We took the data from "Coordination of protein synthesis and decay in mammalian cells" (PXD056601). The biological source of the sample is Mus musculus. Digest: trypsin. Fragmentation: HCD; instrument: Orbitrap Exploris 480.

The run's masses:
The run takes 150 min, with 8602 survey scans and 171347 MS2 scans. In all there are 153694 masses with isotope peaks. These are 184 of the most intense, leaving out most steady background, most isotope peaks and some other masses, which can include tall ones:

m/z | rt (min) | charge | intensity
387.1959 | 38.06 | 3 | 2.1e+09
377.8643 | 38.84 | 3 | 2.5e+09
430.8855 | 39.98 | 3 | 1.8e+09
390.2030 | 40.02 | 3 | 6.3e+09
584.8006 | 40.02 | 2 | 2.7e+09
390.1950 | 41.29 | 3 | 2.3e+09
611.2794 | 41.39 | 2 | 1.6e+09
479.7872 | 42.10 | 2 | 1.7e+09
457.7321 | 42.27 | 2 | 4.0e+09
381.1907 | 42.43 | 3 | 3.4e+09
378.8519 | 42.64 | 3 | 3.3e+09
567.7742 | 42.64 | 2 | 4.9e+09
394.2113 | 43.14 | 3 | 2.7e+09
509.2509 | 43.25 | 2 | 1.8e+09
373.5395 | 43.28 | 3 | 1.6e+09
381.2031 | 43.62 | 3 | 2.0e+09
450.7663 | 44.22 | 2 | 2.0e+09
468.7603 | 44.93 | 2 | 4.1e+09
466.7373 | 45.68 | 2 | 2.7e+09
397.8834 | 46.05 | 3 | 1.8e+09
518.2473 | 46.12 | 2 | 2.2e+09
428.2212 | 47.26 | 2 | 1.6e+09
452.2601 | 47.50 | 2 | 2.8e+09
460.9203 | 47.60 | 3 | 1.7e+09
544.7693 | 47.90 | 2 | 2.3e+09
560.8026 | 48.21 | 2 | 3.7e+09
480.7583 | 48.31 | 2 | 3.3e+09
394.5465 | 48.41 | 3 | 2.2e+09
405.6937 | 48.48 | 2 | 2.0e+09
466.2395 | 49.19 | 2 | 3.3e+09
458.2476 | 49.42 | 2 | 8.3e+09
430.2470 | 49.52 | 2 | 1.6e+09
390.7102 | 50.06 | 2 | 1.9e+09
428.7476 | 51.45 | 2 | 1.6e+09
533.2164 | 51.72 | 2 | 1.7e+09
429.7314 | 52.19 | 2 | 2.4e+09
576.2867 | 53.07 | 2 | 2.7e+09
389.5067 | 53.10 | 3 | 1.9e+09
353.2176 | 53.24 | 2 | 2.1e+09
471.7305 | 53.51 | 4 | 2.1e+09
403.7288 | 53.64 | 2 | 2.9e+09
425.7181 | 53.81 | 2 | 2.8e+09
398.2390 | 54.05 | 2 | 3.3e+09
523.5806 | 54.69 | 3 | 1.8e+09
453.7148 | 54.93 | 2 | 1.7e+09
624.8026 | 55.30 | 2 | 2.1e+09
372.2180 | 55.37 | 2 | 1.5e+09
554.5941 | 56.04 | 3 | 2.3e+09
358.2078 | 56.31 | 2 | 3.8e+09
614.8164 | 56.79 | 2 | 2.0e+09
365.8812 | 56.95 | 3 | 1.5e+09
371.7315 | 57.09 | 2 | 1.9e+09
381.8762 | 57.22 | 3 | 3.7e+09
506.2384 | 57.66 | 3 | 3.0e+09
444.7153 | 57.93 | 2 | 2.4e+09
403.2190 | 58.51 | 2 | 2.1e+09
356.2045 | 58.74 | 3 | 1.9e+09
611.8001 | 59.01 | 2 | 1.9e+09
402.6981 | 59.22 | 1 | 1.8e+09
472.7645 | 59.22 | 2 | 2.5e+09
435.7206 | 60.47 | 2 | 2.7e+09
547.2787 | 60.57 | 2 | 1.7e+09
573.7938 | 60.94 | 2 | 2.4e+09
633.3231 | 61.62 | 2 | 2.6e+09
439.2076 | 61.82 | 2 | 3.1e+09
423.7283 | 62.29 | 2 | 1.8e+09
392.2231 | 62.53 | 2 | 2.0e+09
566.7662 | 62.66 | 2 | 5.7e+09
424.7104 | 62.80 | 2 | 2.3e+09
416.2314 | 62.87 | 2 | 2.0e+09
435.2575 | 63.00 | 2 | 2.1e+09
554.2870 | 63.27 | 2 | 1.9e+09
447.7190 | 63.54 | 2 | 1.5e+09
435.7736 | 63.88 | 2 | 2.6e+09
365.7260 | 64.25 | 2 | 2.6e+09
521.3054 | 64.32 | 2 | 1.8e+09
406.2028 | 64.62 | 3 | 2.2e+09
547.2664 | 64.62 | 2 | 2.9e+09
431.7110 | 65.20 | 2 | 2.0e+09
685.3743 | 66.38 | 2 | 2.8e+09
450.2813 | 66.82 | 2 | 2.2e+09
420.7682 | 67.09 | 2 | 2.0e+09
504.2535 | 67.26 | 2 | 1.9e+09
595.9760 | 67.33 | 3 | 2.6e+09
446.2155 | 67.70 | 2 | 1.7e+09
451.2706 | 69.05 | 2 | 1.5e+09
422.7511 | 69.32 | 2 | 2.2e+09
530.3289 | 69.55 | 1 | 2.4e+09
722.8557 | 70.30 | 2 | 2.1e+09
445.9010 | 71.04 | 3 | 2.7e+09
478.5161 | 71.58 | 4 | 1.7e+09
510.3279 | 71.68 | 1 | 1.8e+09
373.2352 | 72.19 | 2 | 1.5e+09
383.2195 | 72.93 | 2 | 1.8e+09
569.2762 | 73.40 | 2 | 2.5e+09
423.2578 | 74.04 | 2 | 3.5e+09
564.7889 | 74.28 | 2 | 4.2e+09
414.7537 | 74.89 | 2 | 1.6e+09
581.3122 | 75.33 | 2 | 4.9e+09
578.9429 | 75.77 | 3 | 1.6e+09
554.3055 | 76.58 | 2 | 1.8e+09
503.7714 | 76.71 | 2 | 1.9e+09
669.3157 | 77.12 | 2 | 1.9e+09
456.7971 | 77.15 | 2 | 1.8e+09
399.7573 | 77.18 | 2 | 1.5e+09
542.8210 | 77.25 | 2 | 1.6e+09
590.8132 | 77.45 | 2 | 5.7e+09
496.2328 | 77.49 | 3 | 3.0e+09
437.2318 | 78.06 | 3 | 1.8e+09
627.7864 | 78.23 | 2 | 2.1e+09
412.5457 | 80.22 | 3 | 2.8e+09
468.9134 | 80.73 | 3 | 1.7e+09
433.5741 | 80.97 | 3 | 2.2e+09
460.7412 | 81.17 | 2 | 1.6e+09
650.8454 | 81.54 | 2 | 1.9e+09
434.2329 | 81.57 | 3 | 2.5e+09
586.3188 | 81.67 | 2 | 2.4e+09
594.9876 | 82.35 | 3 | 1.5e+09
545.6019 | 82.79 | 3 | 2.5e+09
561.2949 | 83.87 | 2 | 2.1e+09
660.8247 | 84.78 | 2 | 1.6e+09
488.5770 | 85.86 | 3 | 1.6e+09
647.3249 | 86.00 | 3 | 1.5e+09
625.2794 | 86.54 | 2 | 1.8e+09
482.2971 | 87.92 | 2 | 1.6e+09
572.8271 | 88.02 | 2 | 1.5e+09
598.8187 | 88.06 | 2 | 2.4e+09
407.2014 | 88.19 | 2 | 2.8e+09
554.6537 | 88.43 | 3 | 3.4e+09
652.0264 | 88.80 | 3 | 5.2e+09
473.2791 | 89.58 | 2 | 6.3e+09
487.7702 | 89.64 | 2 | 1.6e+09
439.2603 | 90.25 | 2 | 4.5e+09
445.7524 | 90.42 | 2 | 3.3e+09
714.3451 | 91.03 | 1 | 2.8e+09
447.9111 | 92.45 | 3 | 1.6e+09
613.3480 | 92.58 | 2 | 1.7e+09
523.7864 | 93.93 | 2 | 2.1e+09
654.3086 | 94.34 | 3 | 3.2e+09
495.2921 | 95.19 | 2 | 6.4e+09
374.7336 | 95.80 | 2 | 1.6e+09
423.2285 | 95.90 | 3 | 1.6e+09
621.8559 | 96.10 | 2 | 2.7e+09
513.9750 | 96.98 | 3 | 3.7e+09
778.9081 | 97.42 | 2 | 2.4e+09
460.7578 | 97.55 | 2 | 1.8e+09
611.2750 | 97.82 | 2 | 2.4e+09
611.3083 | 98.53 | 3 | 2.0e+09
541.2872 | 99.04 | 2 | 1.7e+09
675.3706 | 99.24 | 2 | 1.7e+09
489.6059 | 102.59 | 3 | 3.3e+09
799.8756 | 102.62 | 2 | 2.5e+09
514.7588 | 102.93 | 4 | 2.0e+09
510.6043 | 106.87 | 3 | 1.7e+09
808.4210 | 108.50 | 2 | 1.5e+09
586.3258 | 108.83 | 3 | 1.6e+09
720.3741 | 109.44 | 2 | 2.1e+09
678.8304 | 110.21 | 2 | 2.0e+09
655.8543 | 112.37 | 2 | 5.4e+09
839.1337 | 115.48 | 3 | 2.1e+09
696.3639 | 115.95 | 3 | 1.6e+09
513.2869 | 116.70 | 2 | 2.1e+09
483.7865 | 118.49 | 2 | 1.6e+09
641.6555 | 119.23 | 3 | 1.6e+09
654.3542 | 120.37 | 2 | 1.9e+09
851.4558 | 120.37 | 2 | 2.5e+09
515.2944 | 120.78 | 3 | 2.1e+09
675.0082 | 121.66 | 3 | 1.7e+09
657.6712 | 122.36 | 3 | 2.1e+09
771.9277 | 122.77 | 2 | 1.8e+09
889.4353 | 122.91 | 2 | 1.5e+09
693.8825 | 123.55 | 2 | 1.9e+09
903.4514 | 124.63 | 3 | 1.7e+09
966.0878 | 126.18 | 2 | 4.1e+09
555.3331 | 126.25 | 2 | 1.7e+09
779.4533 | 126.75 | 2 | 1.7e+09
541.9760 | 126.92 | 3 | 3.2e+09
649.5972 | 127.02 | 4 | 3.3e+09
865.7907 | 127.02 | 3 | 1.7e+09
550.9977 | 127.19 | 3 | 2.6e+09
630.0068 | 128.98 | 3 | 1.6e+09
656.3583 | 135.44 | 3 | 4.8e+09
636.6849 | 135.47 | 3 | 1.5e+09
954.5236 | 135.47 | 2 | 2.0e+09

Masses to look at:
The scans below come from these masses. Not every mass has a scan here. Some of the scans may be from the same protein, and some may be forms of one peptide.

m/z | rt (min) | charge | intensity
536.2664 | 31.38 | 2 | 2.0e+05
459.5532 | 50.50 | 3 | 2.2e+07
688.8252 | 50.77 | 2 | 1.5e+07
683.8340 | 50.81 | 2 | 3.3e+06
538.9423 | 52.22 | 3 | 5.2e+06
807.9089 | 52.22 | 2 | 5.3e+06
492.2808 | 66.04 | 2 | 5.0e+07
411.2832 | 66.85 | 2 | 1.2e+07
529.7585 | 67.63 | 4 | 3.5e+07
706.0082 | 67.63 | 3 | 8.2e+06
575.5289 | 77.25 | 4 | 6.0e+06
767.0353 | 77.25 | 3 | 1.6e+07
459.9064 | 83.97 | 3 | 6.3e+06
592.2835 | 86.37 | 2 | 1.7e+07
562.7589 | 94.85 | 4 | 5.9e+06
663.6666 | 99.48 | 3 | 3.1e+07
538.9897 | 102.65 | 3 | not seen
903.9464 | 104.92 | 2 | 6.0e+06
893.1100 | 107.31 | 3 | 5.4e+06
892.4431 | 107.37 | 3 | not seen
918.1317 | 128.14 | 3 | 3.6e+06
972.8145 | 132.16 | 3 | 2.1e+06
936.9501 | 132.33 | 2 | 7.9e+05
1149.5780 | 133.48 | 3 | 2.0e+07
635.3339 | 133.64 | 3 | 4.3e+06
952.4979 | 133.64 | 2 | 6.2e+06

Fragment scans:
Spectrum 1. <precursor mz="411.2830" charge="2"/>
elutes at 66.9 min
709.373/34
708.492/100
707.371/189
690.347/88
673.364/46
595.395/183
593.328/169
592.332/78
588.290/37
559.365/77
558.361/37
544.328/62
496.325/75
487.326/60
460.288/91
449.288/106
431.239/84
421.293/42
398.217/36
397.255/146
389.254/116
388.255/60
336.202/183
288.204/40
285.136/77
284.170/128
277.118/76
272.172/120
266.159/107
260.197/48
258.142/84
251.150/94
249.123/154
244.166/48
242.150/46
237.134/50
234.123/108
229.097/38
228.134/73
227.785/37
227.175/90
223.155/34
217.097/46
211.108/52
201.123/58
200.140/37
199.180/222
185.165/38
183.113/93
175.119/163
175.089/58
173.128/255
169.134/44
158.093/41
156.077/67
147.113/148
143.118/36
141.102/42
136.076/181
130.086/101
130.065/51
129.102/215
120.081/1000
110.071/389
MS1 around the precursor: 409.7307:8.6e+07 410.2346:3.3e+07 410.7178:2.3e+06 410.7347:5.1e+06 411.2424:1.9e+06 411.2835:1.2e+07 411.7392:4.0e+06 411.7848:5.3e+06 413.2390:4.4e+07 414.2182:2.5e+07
Possible identities:
  ILVVHLK (0.85)
  none of these (0.15)
Source protein: Ubiquitin carboxyl-terminal hydrolase 4 (Usp4, P35123)
Peaks accounted for: H immonium = 110.071 | a2 = 199.180 | y1-H2O = 129.102 | VVH internal = 336.202 | y5 = 595.395 | y1 = 147.113 | y3 = 397.255 | LVVH internal = 449.288 | y1-NH3 = 130.086 | b2 = 227.175 | y4 = 496.325 | y2 = 260.197

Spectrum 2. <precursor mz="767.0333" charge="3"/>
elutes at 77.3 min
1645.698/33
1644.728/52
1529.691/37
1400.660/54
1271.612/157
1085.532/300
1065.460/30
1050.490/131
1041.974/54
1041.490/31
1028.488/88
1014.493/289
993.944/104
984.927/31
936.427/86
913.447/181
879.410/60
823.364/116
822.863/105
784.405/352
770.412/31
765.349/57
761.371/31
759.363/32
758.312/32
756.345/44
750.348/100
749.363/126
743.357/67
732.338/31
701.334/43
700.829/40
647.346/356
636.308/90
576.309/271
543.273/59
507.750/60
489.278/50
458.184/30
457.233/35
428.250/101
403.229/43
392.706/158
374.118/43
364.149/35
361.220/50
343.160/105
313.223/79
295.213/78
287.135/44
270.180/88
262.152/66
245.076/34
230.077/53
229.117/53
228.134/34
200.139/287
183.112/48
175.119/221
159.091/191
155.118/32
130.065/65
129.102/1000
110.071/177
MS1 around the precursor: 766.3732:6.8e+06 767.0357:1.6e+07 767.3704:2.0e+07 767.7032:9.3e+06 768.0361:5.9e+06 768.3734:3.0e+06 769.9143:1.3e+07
Possible identities:
  AKLDNLDEEWATEHASQVSR (0.99)
Source protein: Protein odr-4 homolog (Odr4, Q4PJX1)
Peaks accounted for: y6 = 647.346 | y7 = 784.405 | y10 = 1085.532 | y9 = 1014.493 | b2 = 200.139 | y5 = 576.309 | y1 = 175.119 | W immonium = 159.091 | y8 = 913.447 | H immonium = 110.071 | y7²⁺ = 392.706 | y11 = 1271.612 | y18²⁺ = 1050.490 | y14²⁺ M+1 = 823.364 | y14²⁺ = 822.863 | LDN internal = 343.160 | y17²⁺ = 993.944 | b4 = 428.250 | y11²⁺ = 636.308 | b9 = 1028.488 | y16²⁺ = 936.427 | b3 = 313.223 | b3-H2O = 295.213 | y19³⁺ = 743.357 | y2 = 262.152 | y15²⁺ = 879.410 | y9²⁺ = 507.750 | y10²⁺ = 543.273 | y13²⁺ = 765.349 | y18-NH3²⁺ = 1041.974 | y12 = 1400.660 | DN internal = 230.077 | LD internal = 229.117 | y14 = 1644.728 | y3 = 361.220 | y4 = 489.278 | b2-NH3 = 183.112 | y13-H2O²⁺ = 756.345 | ASQ internal = 287.135 | DEE internal = 374.118 | y12²⁺ M+1 = 701.334 | y12²⁺ = 700.829 | y13 = 1529.691 | NL internal = 228.134 | DE internal = 245.076 | y17-H2O²⁺ = 984.927 | DNLD internal = 458.184

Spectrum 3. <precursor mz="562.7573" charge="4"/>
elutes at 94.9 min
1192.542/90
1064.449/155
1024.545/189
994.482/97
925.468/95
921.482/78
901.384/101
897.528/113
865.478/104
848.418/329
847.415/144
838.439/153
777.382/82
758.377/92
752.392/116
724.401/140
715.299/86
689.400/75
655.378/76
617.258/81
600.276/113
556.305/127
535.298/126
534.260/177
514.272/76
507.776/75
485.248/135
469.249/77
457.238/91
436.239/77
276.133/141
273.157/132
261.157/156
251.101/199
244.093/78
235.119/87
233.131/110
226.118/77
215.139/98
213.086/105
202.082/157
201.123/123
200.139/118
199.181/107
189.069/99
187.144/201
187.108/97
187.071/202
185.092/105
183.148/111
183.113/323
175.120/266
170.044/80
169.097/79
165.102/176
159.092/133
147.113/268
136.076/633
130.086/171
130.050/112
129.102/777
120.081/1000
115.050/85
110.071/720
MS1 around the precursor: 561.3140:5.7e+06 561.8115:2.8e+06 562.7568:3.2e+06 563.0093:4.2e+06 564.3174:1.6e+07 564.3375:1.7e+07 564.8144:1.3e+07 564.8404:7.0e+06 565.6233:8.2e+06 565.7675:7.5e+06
Possible identities:
  QVDYEVNAHKYWDDFYR (0.90)
Source protein: tRNA N(3)-cytidine methyltransferase METTL2 (Mettl2, Q8BMK1)
Peaks accounted for: F immonium = 120.081 | H immonium = 110.071 | Y immonium = 136.076 | y1 = 175.120 | y7 = 1064.449 | y3 = 485.248 | W immonium = 159.092 | a2 = 200.139 | y4 = 600.276 | y6 = 901.384 | y8 = 1192.542 | y5 = 715.299 | b5-H2O = 617.258

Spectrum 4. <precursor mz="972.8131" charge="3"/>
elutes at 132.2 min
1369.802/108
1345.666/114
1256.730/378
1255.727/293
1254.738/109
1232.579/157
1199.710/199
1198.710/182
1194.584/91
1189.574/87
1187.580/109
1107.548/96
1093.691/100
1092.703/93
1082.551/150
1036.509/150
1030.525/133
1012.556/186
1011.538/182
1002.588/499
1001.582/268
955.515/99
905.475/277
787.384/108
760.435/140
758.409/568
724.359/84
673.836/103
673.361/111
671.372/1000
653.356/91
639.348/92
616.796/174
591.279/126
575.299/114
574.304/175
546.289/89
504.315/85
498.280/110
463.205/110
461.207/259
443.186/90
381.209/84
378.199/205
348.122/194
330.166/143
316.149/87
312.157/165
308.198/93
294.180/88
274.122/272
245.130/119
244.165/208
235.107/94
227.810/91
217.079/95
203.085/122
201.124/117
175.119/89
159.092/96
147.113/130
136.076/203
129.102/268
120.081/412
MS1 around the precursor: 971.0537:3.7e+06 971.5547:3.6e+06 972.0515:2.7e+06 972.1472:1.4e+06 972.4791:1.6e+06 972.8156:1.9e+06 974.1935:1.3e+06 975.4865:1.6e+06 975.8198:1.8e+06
Possible identities:
  MAALGTDKELSDLLDFSAMFSPPVSSGK as its M+2 isotope (0.99)
Source protein: Transcription factor 4 (Tcf4, Q60722)
Peaks accounted for: y7 = 671.372 | y8 = 758.409 | F immonium = 120.081 | y9 = 905.475 | b3 = 274.122 | y1-H2O = 129.102 | y4 = 378.199 | b12²⁺ = 616.796 | ELS-H2O internal = 312.157 | b12 = 1232.579 | y10 = 1036.509 | ELS internal = 330.166 | b10 = 1030.525 | y1 = 147.113 | b2 = 203.085 | b13 = 1345.666 | b15²⁺ = 787.384 | y11 = 1107.548 | y12 = 1194.584 | y7-H2O = 653.356 | PPV internal = 294.180 | LSD internal = 316.149

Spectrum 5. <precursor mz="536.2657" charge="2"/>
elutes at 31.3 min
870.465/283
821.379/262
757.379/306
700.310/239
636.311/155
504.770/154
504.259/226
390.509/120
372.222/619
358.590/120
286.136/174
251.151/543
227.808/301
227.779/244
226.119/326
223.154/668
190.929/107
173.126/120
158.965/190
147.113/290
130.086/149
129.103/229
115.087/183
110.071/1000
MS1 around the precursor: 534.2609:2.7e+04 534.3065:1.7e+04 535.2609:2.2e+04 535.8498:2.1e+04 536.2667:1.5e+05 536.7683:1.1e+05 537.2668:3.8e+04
Possible identities:
  HLSM[+15.9949]SQPQK (0.90)
Source protein: Ubiquitin carboxyl-terminal hydrolase 4 (Usp4, P35123)
Peaks accounted for: H immonium = 110.071 | a2 = 223.154 | y3 = 372.222 | b2 = 251.151 | QP internal = 226.119 | y7-CH4SO = 757.379 | y1 = 147.113 | y8-CH4SO = 870.465 | y7 = 821.379 | b6 = 700.310 | y1-H2O = 129.103 | b6-CH4SO = 636.311 | y1-NH3 = 130.086

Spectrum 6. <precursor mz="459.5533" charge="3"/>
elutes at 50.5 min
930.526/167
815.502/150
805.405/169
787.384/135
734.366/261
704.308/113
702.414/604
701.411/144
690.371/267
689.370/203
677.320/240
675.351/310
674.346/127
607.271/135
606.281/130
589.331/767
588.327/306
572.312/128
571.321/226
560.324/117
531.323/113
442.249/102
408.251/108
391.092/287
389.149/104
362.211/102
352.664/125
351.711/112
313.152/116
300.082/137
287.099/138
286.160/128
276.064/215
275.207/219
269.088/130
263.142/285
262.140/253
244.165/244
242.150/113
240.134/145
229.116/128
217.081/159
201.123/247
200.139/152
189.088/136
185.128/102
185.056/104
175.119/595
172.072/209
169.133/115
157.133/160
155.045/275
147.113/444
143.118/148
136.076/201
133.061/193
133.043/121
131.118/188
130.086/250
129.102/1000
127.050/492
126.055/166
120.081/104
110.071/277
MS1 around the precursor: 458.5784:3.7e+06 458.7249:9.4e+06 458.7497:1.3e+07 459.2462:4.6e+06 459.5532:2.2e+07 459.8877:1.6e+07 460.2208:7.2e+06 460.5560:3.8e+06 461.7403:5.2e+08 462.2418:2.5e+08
Possible identities:
  GNDC[+57.0215]DLLEGQKK (0.99)
Source protein: Protein odr-4 homolog (Odr4, Q4PJX1)
Peaks accounted for: y1-H2O = 129.102 | y5 = 589.331 | y6 = 702.414 | y1 = 147.113 | DC[+57.0215]D internal = 391.092 | b2-NH3 = 155.045 | y1-NH3 = 130.086 | y5-H2O = 571.321 | y2 = 275.207 | b2 = 172.072 | y8 = 930.526 | y7 = 815.502 | b3 = 287.099 | b3-H2O = 269.088 | y5-H2O²⁺ = 286.160 | C(cam) immonium = 133.043 | y6²⁺ = 351.711 | y7²⁺ = 408.251 | C[+57.0215]DL internal = 389.149

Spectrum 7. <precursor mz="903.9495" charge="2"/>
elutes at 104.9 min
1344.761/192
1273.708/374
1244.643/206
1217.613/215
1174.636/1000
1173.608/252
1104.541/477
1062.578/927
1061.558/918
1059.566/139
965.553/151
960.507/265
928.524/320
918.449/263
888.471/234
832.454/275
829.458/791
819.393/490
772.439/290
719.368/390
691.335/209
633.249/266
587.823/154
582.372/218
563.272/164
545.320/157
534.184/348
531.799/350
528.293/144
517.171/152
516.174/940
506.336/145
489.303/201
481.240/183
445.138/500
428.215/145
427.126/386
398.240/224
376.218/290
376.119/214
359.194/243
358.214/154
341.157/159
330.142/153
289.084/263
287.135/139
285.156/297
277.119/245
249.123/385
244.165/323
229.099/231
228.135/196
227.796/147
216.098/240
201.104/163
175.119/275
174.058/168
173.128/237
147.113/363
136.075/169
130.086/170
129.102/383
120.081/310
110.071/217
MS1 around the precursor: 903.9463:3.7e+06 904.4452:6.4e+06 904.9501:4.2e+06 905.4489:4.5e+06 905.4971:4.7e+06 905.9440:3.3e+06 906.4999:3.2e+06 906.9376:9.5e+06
Possible identities:
  [+42.0106]-MDSSAVITQISKEEAR (0.99)
Source protein: Carboxy-terminal domain RNA polymerase II polypeptide A small phosphatase 1 (Ctdsp1, P58466)
Peaks accounted for: y10 = 1174.636 | b5-H2O = 516.174 | y9 = 1061.558 | b4-H2O = 445.138 | y6 = 719.368 | y11 = 1273.708 | b5 = 534.184 | y7 = 832.454 | y1 = 175.119 | b6 = 633.249 | y8 = 960.507 | b2 = 289.084 | b3 = 376.119 | y12 = 1344.761 | b1 = 174.058 | y10²⁺ = 587.823

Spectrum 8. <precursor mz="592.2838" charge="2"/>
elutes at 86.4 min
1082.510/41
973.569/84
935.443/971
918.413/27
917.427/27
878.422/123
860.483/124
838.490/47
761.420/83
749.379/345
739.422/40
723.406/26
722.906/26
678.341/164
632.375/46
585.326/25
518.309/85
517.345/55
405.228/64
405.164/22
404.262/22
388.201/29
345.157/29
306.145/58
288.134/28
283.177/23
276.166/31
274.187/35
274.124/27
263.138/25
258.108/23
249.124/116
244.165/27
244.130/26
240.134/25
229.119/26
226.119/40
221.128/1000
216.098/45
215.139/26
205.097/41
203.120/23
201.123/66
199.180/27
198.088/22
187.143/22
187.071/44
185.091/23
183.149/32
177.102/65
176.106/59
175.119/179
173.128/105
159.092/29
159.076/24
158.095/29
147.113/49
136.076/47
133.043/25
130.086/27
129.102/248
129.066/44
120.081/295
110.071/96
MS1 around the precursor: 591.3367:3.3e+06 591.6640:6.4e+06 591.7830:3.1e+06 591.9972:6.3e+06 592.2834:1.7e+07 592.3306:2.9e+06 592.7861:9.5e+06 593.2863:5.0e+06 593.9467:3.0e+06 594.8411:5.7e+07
Possible identities:
  TFGEAC[+57.0215]LMVR (0.99)
Source protein: Small ribosomal subunit protein mS29 (Dap3, Q9ER88)
Peaks accounted for: a2 = 221.128 | y8 = 935.443 | y6 = 749.379 | F immonium = 120.081 | y1 = 175.119 | y5 = 678.341 | y7 = 878.422 | b2 = 249.124 | y4 = 518.309 | FG-CO internal = 177.102 | y3 = 405.228 | b3 = 306.145 | GE internal = 187.071 | y9 = 1082.510 | FG internal = 205.097 | y2 = 274.187 | AC[+57.0215]L internal = 345.157 | y1-NH3 = 158.095 | y3-NH3 = 388.201 | b3-H2O = 288.134 | y8-NH3 = 918.413 | y8-H2O = 917.427 | C[+57.0215]L internal = 274.124 | C(cam) immonium = 133.043 | GE-CO internal = 159.076 | GEA internal = 258.108 | C[+57.0215]LM internal = 405.164

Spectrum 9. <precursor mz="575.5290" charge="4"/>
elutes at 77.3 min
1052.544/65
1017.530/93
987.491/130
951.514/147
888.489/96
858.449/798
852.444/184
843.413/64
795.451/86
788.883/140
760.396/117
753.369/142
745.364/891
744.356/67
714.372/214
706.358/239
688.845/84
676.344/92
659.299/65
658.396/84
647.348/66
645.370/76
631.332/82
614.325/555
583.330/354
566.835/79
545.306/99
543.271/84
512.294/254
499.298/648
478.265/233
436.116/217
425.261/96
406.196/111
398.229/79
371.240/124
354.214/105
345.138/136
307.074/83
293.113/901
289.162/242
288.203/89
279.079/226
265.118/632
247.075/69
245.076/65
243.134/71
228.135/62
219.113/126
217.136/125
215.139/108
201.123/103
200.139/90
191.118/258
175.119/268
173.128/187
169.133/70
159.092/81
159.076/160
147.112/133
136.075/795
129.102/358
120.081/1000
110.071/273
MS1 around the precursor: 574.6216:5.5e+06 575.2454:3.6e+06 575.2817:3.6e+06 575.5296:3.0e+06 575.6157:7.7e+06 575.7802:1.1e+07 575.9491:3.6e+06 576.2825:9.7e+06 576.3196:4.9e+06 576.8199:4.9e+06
Same neutral mass as scan 2, in a different charge state and at about the same time. The peaks in common include scan 2's b2, y1, y6 and y10²⁺.
Possible identities:
  AKLDNLDEEWATEHASQVSR (0.60)
  none of these (0.40)
Source protein: Protein odr-4 homolog (Odr4, Q4PJX1), if the peptide is right
Peaks accounted for: H immonium = 110.071 | y1 = 175.119 | b7-NH3 = 753.369 | b2 = 200.139 | y10²⁺ = 543.271 | W immonium = 159.092 | y6 = 647.348

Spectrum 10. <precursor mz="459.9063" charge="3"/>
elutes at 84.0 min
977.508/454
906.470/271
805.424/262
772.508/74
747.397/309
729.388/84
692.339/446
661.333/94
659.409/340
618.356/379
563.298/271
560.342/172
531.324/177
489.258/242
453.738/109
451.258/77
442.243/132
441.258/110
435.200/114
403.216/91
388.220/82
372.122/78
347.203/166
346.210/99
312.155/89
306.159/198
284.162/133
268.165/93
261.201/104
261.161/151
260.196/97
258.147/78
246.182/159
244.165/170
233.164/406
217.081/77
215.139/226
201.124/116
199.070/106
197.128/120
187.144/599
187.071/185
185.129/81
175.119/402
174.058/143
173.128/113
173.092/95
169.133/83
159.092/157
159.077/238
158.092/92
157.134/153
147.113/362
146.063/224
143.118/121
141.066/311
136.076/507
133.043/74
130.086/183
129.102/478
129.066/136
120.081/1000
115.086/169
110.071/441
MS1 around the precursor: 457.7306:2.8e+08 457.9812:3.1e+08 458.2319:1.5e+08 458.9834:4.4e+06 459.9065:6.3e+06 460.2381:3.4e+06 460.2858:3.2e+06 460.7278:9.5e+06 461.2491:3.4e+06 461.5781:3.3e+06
Possible identities:
  ADTIATIEKEMR (0.99)
Source protein: Ubiquitin carboxyl-terminal hydrolase 4 (Usp4, P35123)
Peaks accounted for: y8 = 977.508 | y5 = 692.339 | y1 = 175.119 | y4 = 563.298 | y7 = 906.470 | y6 = 805.424 | y8²⁺ = 489.258 | a2 = 159.077 | y2 = 306.159 | b2 = 187.071 | y3 = 435.200 | y7²⁺ = 453.738 | y1-NH3 = 158.092 | y6²⁺ = 403.216

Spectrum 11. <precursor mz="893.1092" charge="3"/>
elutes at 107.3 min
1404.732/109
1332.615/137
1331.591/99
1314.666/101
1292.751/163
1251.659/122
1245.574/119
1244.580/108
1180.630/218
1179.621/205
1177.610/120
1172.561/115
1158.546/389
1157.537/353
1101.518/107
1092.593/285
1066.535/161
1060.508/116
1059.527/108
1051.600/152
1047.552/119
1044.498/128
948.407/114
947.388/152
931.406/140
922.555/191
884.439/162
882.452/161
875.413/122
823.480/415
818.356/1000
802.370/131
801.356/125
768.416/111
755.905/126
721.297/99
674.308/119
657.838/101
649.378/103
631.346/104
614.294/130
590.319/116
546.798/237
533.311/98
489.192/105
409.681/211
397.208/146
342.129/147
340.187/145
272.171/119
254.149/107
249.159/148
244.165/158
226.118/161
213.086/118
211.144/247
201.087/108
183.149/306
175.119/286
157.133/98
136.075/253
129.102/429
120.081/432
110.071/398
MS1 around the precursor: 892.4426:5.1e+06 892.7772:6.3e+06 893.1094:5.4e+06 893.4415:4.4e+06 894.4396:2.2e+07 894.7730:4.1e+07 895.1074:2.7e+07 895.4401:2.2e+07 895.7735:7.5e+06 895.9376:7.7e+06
Possible identities:
  YIKQPLPDEFLSSPLEPGAC[+57.0215]NGSR as its M+2 isotope (0.90)
Source protein: Ubiquitin carboxyl-terminal hydrolase 4 (Usp4, P35123)
Peaks accounted for: y8 = 818.356 | F immonium = 120.081 | b7-NH3 = 823.480 | y11 M+1 = 1158.546 | y11 = 1157.537 | y1 = 175.119 | Y immonium = 136.075 | y8²⁺ = 409.681 | PGA internal = 226.118 | y9 = 947.388 | a2 = 249.159 | PDE internal = 342.129 | LEPG internal = 397.208 | PLE internal = 340.187 | y12 M+1 = 1245.574 | y12 = 1244.580 | y13 = 1331.591 | y7 = 721.297 | b4 = 533.311

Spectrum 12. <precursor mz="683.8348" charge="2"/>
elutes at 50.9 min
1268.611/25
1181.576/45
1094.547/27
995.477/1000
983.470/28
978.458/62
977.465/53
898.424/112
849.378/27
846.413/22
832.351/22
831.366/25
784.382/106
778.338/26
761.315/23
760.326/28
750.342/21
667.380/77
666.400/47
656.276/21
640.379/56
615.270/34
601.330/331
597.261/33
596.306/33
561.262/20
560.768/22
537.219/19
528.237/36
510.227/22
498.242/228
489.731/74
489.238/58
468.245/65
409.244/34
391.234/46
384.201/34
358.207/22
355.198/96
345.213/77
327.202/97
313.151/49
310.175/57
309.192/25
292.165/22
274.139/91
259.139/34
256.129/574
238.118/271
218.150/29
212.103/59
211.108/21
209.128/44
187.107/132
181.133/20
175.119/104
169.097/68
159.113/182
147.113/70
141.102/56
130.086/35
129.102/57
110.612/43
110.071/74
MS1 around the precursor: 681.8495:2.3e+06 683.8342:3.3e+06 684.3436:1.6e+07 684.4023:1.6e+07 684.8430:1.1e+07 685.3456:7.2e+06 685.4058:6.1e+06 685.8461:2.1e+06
Possible identities:
  VFHHNAWDNVK (0.90)
Source protein: tRNA N(3)-cytidine methyltransferase METTL2 (Mettl2, Q8BMK1)
Peaks accounted for: H immonium = 110.071 | y1 = 147.113 | y1-H2O = 129.102 | y1-NH3 = 130.086 | b3 = 384.201 | y8 = 983.470 | y9²⁺ = 560.768 | y7 = 846.413

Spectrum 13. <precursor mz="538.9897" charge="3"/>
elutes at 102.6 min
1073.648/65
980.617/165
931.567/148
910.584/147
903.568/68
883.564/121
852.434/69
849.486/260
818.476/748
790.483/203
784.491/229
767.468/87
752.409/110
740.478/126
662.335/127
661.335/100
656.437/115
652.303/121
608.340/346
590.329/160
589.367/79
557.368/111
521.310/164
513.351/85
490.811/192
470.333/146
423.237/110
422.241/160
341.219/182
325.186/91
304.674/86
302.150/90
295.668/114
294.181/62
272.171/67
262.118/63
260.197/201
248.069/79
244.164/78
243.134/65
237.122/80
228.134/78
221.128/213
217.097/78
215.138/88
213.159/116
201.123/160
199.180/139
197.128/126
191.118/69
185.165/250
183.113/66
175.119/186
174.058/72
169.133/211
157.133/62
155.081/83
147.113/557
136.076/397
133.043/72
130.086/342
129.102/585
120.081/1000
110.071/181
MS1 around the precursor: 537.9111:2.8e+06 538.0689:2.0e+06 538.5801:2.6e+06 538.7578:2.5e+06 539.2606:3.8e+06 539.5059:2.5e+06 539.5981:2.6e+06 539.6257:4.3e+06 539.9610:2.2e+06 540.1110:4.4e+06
Possible identities:
  VLEVTYGINIIKPR (0.90)
Source protein: Large subunit GTPase 1 homolog (Lsg1, Q3UM18)
Peaks accounted for: Y immonium = 136.076 | a2 = 185.165 | y1 = 175.119 | y8 = 910.584 | y6 = 740.478 | b2 = 213.159 | y4 = 513.351 | y2 = 272.171 | y9 = 1073.648

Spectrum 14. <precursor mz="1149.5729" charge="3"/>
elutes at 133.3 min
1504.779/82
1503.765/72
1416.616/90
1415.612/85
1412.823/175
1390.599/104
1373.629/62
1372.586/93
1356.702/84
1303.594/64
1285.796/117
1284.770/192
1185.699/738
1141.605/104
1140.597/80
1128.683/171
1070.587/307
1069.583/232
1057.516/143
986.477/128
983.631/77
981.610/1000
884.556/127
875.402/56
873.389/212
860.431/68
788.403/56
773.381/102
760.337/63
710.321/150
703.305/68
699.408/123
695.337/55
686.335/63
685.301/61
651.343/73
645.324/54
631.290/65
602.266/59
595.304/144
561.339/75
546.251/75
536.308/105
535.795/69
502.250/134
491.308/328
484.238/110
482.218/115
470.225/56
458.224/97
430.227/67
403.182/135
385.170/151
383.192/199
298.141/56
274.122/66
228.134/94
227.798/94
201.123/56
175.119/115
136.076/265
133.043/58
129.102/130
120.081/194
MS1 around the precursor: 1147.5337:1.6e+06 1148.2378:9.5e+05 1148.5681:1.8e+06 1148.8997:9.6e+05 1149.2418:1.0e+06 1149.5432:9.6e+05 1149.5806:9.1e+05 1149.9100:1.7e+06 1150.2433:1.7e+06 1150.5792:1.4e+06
Possible identities:
  LC[+57.0215]AEGATGPSTEESPGIDYVQVGFPPLLSIVSR (0.90)
Source protein: Gem-associated protein 2 (Gemin2, Q9CQQ4)
Peaks accounted for: y9 = 981.610 | y11 = 1185.699 | y9²⁺ = 491.308 | Y immonium = 136.076 | PGID internal = 383.192 | F immonium = 120.081 | y12 = 1284.770 | y13 = 1412.823 | y10 = 1128.683 | y8 = 884.556 | y1 = 175.119 | b14 = 1390.599 | VQ internal = 228.134 | b14-H2O = 1372.586 | y5 = 561.339 | b7 = 703.305 | b2 = 274.122 | b8 = 760.337 | b7-H2O = 685.301 | b6 = 602.266 | C(cam) immonium = 133.043 | LS internal = 201.123 | PGIDYV internal = 645.324
Further peaks fit a co-eluting peptide: ADTGLKLPDFQDSIFEYFNTAPLAHDLTFR, 3+, precursor 1148.24. Ions: b5 = 458.224 | y5 = 651.343 | b7 = 699.408 | y6 = 788.403 | y9 = 1069.583

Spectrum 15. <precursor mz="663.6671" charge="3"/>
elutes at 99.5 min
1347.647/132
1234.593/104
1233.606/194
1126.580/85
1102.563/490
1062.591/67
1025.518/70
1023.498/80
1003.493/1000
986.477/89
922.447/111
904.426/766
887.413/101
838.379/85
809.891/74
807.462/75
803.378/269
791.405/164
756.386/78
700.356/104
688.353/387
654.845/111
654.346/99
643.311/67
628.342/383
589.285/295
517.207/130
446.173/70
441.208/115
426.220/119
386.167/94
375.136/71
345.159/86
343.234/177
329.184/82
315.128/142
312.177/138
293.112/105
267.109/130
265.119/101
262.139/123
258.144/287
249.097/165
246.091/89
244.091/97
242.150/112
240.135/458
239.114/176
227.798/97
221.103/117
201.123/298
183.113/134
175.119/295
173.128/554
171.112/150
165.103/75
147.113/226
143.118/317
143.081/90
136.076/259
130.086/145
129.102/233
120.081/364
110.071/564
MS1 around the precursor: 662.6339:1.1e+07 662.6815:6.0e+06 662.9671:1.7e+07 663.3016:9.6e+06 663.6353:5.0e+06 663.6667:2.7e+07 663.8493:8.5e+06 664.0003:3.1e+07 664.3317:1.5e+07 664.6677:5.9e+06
Possible identities:
  LSGIAAENMVVTDVYNHR (0.99)
Source protein: Ubiquitin carboxyl-terminal hydrolase 4 (Usp4, P35123)
Peaks accounted for: y8 = 1003.493 | y7 = 904.426 | H immonium = 110.071 | a2 = 173.128 | y9 = 1102.563 | b3-H2O = 240.135 | y5 = 688.353 | GI-CO internal = 143.118 | b2 = 201.123 | y4 = 589.285 | y1 = 175.119 | b3 = 258.144 | y6 = 803.378 | Y immonium = 136.076 | y10 = 1233.606 | GI internal = 171.112 | AEN internal = 315.128 | y2 = 312.177 | b2-H2O = 183.113 | y11 = 1347.647 | y3 = 426.220 | GIA internal = 242.150 | EN internal = 244.091 | AAEN internal = 386.167 | AA internal = 143.081 | y8-NH3 = 986.477 | NM internal = 246.091 | NMV internal = 345.159 | SGIA internal = 329.184 | b8 = 756.386 | y14²⁺ = 809.891 | ENM internal = 375.136 | AENM internal = 446.173

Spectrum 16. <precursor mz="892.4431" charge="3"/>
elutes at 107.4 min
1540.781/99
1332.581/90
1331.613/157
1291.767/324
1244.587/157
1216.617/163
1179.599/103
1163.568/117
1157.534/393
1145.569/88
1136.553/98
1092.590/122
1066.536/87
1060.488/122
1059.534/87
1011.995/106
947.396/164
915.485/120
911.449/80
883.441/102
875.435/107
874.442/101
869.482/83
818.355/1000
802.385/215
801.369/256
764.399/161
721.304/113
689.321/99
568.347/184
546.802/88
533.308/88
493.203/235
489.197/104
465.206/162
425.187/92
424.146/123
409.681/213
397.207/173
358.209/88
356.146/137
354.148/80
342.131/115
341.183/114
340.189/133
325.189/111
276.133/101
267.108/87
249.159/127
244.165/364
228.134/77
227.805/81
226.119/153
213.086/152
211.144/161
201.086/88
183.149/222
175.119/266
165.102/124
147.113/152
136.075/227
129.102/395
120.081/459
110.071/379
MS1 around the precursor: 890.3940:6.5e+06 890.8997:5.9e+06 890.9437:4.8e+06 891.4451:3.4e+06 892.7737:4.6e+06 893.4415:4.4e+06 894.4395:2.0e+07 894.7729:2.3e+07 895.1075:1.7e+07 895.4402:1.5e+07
Possible identities:
  YIKQPLPDEFLSSPLEPGAC[+57.0215]NGSR (0.90)
Source protein: Ubiquitin carboxyl-terminal hydrolase 4 (Usp4, P35123)
Peaks accounted for: y8 = 818.355 | F immonium = 120.081 | y11 = 1157.534 | y1 = 175.119 | Y immonium = 136.075 | y8²⁺ = 409.681 | LEPG internal = 397.207 | y9 = 947.396 | y9-H2O²⁺ = 465.206 | y13 = 1331.613 | y12 = 1244.587 | PGA internal = 226.119 | PLE internal = 340.189 | a2 = 249.159 | y10 = 1060.488 | PDE internal = 342.131 | y7 = 721.304 | PDEF internal = 489.197 | b4 = 533.308

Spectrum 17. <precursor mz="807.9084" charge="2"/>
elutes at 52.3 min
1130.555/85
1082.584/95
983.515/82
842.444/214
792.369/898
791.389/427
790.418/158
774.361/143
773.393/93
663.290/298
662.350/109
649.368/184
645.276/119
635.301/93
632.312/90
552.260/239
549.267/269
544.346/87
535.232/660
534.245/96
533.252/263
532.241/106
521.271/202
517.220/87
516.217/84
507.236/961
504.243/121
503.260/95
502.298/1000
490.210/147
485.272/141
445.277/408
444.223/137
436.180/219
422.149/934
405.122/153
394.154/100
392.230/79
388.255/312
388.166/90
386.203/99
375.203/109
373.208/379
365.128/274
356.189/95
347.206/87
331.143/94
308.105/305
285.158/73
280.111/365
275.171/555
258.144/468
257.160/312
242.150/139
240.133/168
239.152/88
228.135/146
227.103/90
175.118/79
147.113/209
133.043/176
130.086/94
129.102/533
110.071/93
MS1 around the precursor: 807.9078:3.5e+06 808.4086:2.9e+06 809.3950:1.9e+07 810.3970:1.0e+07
Possible identities:
  KVQENSSPLVC[+57.0215]PEK (0.85)
  none of these (0.15)
Source protein: tRNA N(3)-cytidine methyltransferase METTL2 (Mettl2, Q8BMK1)
Peaks accounted for: y1-H2O = 129.102 | y2-H2O = 258.144 | y3 = 373.208 | y7 = 842.444 | y1 = 147.113 | C(cam) immonium = 133.043 | b4 = 485.272 | b10 = 1082.584 | y1-NH3 = 130.086 | y5 = 632.312 | y10 = 1130.555 | y4-NH3 = 516.217 | b9 = 983.515

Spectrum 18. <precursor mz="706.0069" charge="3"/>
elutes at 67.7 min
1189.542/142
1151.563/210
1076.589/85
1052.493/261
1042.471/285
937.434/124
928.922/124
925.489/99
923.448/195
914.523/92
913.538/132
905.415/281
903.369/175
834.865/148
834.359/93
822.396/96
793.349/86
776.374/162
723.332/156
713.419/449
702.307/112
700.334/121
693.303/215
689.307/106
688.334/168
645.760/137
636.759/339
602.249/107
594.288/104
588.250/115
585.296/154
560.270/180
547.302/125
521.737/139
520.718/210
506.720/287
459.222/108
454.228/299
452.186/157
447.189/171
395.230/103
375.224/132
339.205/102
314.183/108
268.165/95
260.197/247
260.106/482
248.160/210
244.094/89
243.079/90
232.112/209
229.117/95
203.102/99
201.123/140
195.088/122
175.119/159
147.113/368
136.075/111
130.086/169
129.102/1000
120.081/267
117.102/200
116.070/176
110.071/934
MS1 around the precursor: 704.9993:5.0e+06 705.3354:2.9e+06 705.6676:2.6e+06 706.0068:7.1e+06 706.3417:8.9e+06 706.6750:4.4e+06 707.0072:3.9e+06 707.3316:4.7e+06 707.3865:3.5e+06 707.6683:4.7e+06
Possible identities:
  HGEQHEGQHYSIPLQDLK (0.90)
Source protein: Small ribosomal subunit protein mS29 (Dap3, Q9ER88)
Peaks accounted for: y1-H2O = 129.102 | H immonium = 110.071 | y6 = 713.419 | y1 = 147.113 | b11-H2O²⁺ = 636.759 | PLQD internal = 454.228 | y2 = 260.197 | b12-H2O²⁺ = 693.303 | b9²⁺ = 520.718 | b8 = 903.369 | y1-NH3 = 130.086 | b4 = 452.186 | b11²⁺ = 645.760 | y3 = 375.224 | y8 = 913.538 | b16²⁺ = 928.922 | b2 = 195.088 | precursor-NH3³⁺ = 700.334 | b12²⁺ = 702.307 | Y immonium = 136.075 | b10²⁺ = 602.249 | PLQ internal = 339.205 | y9 = 1076.589

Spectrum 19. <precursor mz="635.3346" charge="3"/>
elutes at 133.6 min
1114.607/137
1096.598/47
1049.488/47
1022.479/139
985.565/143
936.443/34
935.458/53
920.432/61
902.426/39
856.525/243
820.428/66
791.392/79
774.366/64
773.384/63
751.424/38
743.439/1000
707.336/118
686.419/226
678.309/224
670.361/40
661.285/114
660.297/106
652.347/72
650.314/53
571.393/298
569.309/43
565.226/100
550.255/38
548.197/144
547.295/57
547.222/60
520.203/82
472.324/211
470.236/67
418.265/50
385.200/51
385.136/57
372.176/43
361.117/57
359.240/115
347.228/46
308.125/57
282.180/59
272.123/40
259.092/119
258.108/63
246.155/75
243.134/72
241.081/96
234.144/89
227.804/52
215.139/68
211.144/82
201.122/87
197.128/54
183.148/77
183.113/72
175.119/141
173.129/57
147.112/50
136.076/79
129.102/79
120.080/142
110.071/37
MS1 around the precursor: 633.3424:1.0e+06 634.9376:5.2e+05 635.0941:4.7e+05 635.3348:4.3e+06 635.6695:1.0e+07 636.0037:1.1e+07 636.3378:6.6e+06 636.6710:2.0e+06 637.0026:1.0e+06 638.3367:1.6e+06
Possible identities:
  VTVPLMGAISDLC[+57.0215]EALSK (0.90)
Source protein: Ubiquitin carboxyl-terminal hydrolase 4 (Usp4, P35123)
Peaks accounted for: y9 = 1022.479 | y6 = 707.336 | y2 = 234.144 | b2 = 201.122 | y1-H2O = 129.102 | b2-H2O = 183.113 | y7 = 820.428 | b3-H2O = 282.180 | a2 = 173.129 | y8 = 935.458 | y1 = 147.112 | y4 = 418.265 | y3 = 347.228 | b8-H2O = 751.424

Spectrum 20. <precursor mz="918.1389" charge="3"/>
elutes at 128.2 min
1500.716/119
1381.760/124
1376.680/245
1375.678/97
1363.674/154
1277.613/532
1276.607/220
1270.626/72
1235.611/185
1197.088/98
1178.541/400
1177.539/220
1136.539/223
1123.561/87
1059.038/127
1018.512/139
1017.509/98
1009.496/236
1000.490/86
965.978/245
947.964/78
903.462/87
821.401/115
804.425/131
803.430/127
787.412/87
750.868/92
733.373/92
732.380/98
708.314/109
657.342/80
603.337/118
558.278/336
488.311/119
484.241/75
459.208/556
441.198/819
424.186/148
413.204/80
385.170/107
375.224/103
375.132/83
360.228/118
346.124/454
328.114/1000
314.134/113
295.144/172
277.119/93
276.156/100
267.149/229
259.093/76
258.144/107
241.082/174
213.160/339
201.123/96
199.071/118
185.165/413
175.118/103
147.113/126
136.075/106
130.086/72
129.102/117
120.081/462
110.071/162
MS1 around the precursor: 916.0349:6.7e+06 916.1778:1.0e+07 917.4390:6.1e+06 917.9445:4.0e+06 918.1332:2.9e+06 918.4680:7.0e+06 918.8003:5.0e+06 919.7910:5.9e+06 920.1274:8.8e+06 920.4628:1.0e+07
Possible identities:
  LVFFEVSPVSFHQVSEVLSEETSR (0.90)
Source protein: Prolyl 3-hydroxylase OGFOD1 (Ogfod1, Q3U0K8)
Peaks accounted for: SEE-H2O internal = 328.114 | LSEE internal = 459.208 | F immonium = 120.081 | SEE internal = 346.124 | a2 = 185.165 | b2 = 213.160 | y17²⁺ = 965.978 | y18²⁺ = 1009.496 | y10 = 1136.539 | y11 = 1235.611 | H immonium = 110.071 | y12 = 1363.674 | FFE internal = 424.186 | b7-H2O = 804.425 | y19²⁺ = 1059.038 | y13 = 1500.716 | b3 = 360.228 | y7 = 821.401 | y6 = 708.314 | y1 = 175.118 | y21²⁺ = 1197.088 | y13²⁺ = 750.868 | y20²⁺ = 1123.561 | y18-H2O²⁺ = 1000.490 | EVSP internal = 413.204 | y22²⁺ = 1270.626

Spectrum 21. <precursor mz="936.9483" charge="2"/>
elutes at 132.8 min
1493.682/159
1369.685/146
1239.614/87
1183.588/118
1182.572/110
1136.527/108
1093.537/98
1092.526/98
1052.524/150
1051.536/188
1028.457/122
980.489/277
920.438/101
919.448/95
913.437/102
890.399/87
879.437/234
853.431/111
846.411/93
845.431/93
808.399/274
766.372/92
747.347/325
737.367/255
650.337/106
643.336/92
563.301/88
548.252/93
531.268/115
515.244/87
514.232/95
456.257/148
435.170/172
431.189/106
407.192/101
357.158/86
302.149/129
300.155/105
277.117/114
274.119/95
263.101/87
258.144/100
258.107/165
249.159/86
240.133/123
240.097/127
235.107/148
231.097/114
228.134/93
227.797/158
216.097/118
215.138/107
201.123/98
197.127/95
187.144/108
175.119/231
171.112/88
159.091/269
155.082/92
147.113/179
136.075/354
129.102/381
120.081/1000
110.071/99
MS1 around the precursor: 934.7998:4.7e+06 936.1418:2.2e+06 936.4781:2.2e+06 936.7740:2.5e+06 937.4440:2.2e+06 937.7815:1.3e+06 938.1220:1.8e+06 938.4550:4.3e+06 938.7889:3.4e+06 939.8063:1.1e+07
Possible identities:
  WSTEPWIQMAYSFVK (0.75)
  none of these (0.25)
Source protein: Lysine-specific histone demethylase 1B (Kdm1b, Q8CIG3), if the peptide is right
Peaks accounted for: F immonium = 120.081 | y1-H2O = 129.102 | Y immonium = 136.075 | W immonium = 159.091 | y1 = 147.113 | y11 = 1369.685 | TEPW internal = 514.232 | b2 = 274.119 | y7 = 845.431 | y5 = 643.336 | b3-H2O = 357.158

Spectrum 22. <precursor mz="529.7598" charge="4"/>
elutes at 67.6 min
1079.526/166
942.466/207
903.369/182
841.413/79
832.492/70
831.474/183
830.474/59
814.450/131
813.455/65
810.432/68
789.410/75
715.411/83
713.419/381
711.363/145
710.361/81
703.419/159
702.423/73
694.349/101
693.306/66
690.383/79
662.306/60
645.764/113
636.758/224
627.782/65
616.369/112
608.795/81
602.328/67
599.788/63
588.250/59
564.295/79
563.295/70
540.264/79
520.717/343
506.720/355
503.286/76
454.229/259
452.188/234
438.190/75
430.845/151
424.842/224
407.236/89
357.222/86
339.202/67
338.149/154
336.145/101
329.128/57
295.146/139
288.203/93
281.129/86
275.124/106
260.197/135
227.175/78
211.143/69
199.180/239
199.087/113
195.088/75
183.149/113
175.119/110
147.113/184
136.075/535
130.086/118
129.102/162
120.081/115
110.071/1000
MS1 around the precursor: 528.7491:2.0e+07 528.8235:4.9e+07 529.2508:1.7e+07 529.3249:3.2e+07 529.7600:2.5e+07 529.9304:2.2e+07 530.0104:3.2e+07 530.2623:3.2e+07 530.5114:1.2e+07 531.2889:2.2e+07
The same neutral mass as scan 18, at another charge and at about the same time. Recurring here: scan 18's b2, b4, b8, b9²⁺, b11²⁺, y1, y2 and y6.
Possible identities:
  HGEQHEGQHYSIPLQDLK (0.99)
Source protein: Small ribosomal subunit protein mS29 (Dap3, Q9ER88)
Peaks accounted for: H immonium = 110.071 | Y immonium = 136.075 | y6 = 713.419 | b9²⁺ = 520.717 | PLQD internal = 454.229 | b4 = 452.188 | b11-H2O²⁺ = 636.758 | y1 = 147.113 | b8 = 903.369 | y1-H2O = 129.102 | b11³⁺ = 430.845 | y2 = 260.197 | y1-NH3 = 130.086 | IP-CO internal = 183.149 | b11²⁺ = 645.764 | y5 = 616.369 | y4 = 503.286 | b2 = 195.088 | IP internal = 211.143 | PLQ internal = 339.202 | b12-H2O²⁺ = 693.306

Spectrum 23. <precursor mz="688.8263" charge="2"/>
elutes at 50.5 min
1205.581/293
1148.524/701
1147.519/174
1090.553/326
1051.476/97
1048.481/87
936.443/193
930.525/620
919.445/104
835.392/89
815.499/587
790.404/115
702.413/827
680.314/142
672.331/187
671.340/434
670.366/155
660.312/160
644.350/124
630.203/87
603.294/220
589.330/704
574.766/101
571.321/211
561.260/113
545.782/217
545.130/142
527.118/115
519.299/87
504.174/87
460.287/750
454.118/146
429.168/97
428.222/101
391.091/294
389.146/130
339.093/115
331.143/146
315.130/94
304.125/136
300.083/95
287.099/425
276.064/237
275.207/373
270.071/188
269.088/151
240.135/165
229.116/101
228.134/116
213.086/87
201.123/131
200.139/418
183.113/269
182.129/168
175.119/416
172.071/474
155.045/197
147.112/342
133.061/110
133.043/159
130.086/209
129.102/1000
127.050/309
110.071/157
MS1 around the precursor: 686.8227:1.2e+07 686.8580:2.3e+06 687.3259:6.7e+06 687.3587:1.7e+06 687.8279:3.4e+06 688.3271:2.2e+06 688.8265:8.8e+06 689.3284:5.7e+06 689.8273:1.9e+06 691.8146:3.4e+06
The same neutral mass as scan 6, in a different charge state and at about the same time. The peaks in common include scan 6's b2, b3, y1, y2, y5, y6, y7 and y8.
Possible identities:
  GNDC[+57.0215]DLLEGQKK (0.99)
Source protein: Protein odr-4 homolog (Odr4, Q4PJX1)
Peaks accounted for: y1-H2O = 129.102 | y6 = 702.413 | y4 = 460.287 | y5 = 589.330 | y8 = 930.525 | y7 = 815.499 | b2 = 172.071 | b3 = 287.099 | y2 = 275.207 | y1 = 147.112 | y9 = 1090.553 | DC[+57.0215]D internal = 391.091 | y10 = 1205.581 | DC[+57.0215] internal = 276.064 | y10²⁺ = 603.294 | y9²⁺ = 545.782 | y5-H2O = 571.321 | y1-NH3 = 130.086 | b2-NH3 = 155.045 | b3-NH3 = 270.071 | y11²⁺ = 660.312 | C(cam) immonium = 133.043 | b3-H2O = 269.088 | b5-NH3 = 545.130 | precursor-NH3²⁺ = 680.314 | C[+57.0215]DL internal = 389.146 | EGQ internal = 315.130 | DC[+57.0215]DL internal = 504.174

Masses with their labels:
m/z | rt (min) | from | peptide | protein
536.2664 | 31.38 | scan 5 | HLSM[+15.9949]SQPQK | Usp4
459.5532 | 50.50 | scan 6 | GNDC[+57.0215]DLLEGQKK | Odr4
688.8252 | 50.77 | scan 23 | GNDC[+57.0215]DLLEGQKK | Odr4
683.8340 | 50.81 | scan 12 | VFHHNAWDNVK | Mettl2
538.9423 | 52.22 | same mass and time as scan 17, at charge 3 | KVQENSSPLVC[+57.0215]PEK | Mettl2
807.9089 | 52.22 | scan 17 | KVQENSSPLVC[+57.0215]PEK | Mettl2
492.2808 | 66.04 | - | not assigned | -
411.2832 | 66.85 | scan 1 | ILVVHLK | Usp4
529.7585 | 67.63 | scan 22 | HGEQHEGQHYSIPLQDLK | Dap3
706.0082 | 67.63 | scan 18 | HGEQHEGQHYSIPLQDLK | Dap3
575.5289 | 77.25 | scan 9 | AKLDNLDEEWATEHASQVSR (uncertain) | Odr4, if the peptide is right
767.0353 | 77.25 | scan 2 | AKLDNLDEEWATEHASQVSR | Odr4
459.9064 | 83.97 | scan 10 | ADTIATIEKEMR | Usp4
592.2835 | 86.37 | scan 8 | TFGEAC[+57.0215]LMVR | Dap3
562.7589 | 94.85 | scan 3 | QVDYEVNAHKYWDDFYR | Mettl2
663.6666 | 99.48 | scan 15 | LSGIAAENMVVTDVYNHR | Usp4
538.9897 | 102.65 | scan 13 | VLEVTYGINIIKPR | Lsg1
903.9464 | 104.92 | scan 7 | [+42.0106]-MDSSAVITQISKEEAR | Ctdsp1
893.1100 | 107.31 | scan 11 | YIKQPLPDEFLSSPLEPGAC[+57.0215]NGSR as its M+2 isotope | Usp4
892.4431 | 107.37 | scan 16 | YIKQPLPDEFLSSPLEPGAC[+57.0215]NGSR | Usp4
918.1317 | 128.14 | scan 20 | LVFFEVSPVSFHQVSEVLSEETSR | Ogfod1
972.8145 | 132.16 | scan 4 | MAALGTDKELSDLLDFSAMFSPPVSSGK as its M+2 isotope | Tcf4
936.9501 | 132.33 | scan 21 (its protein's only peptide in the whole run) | WSTEPWIQMAYSFVK (uncertain) | Kdm1b, if the peptide is right (rests on one peptide)
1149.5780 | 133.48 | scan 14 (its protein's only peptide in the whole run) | LC[+57.0215]AEGATGPSTEESPGIDYVQVGFPPLLSIVSR | Gemin2 (rests on one peptide)
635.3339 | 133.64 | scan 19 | VTVPLMGAISDLC[+57.0215]EALSK | Usp4
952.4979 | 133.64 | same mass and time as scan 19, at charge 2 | VTVPLMGAISDLC[+57.0215]EALSK | Usp4

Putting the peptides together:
- Scans 1, 5, 10, 11, 15, 16 and 19: 6 peptides of Ubiquitin carboxyl-terminal hydrolase 4 (Usp4, P35123). These scans cover residues 159-170, 507-542, 630-653, 761-769 and 819-825 of its 962 residues.
- Scans 2, 6 and 23: 2 peptides of Protein odr-4 homolog (Odr4, Q4PJX1). These scans cover residues 62-81 and 228-239 of its 447 residues. Scan 9 may belong here too.
- Scans 3, 12 and 17: 3 peptides of tRNA N(3)-cytidine methyltransferase METTL2 (Mettl2, Q8BMK1). These scans cover residues 31-41 and 53-83 of its 389 residues.
- Scans 8, 18 and 22: 2 peptides of Small ribosomal subunit protein mS29 (Dap3, Q9ER88). These scans cover residues 52-69 and 86-95 of its 391 residues.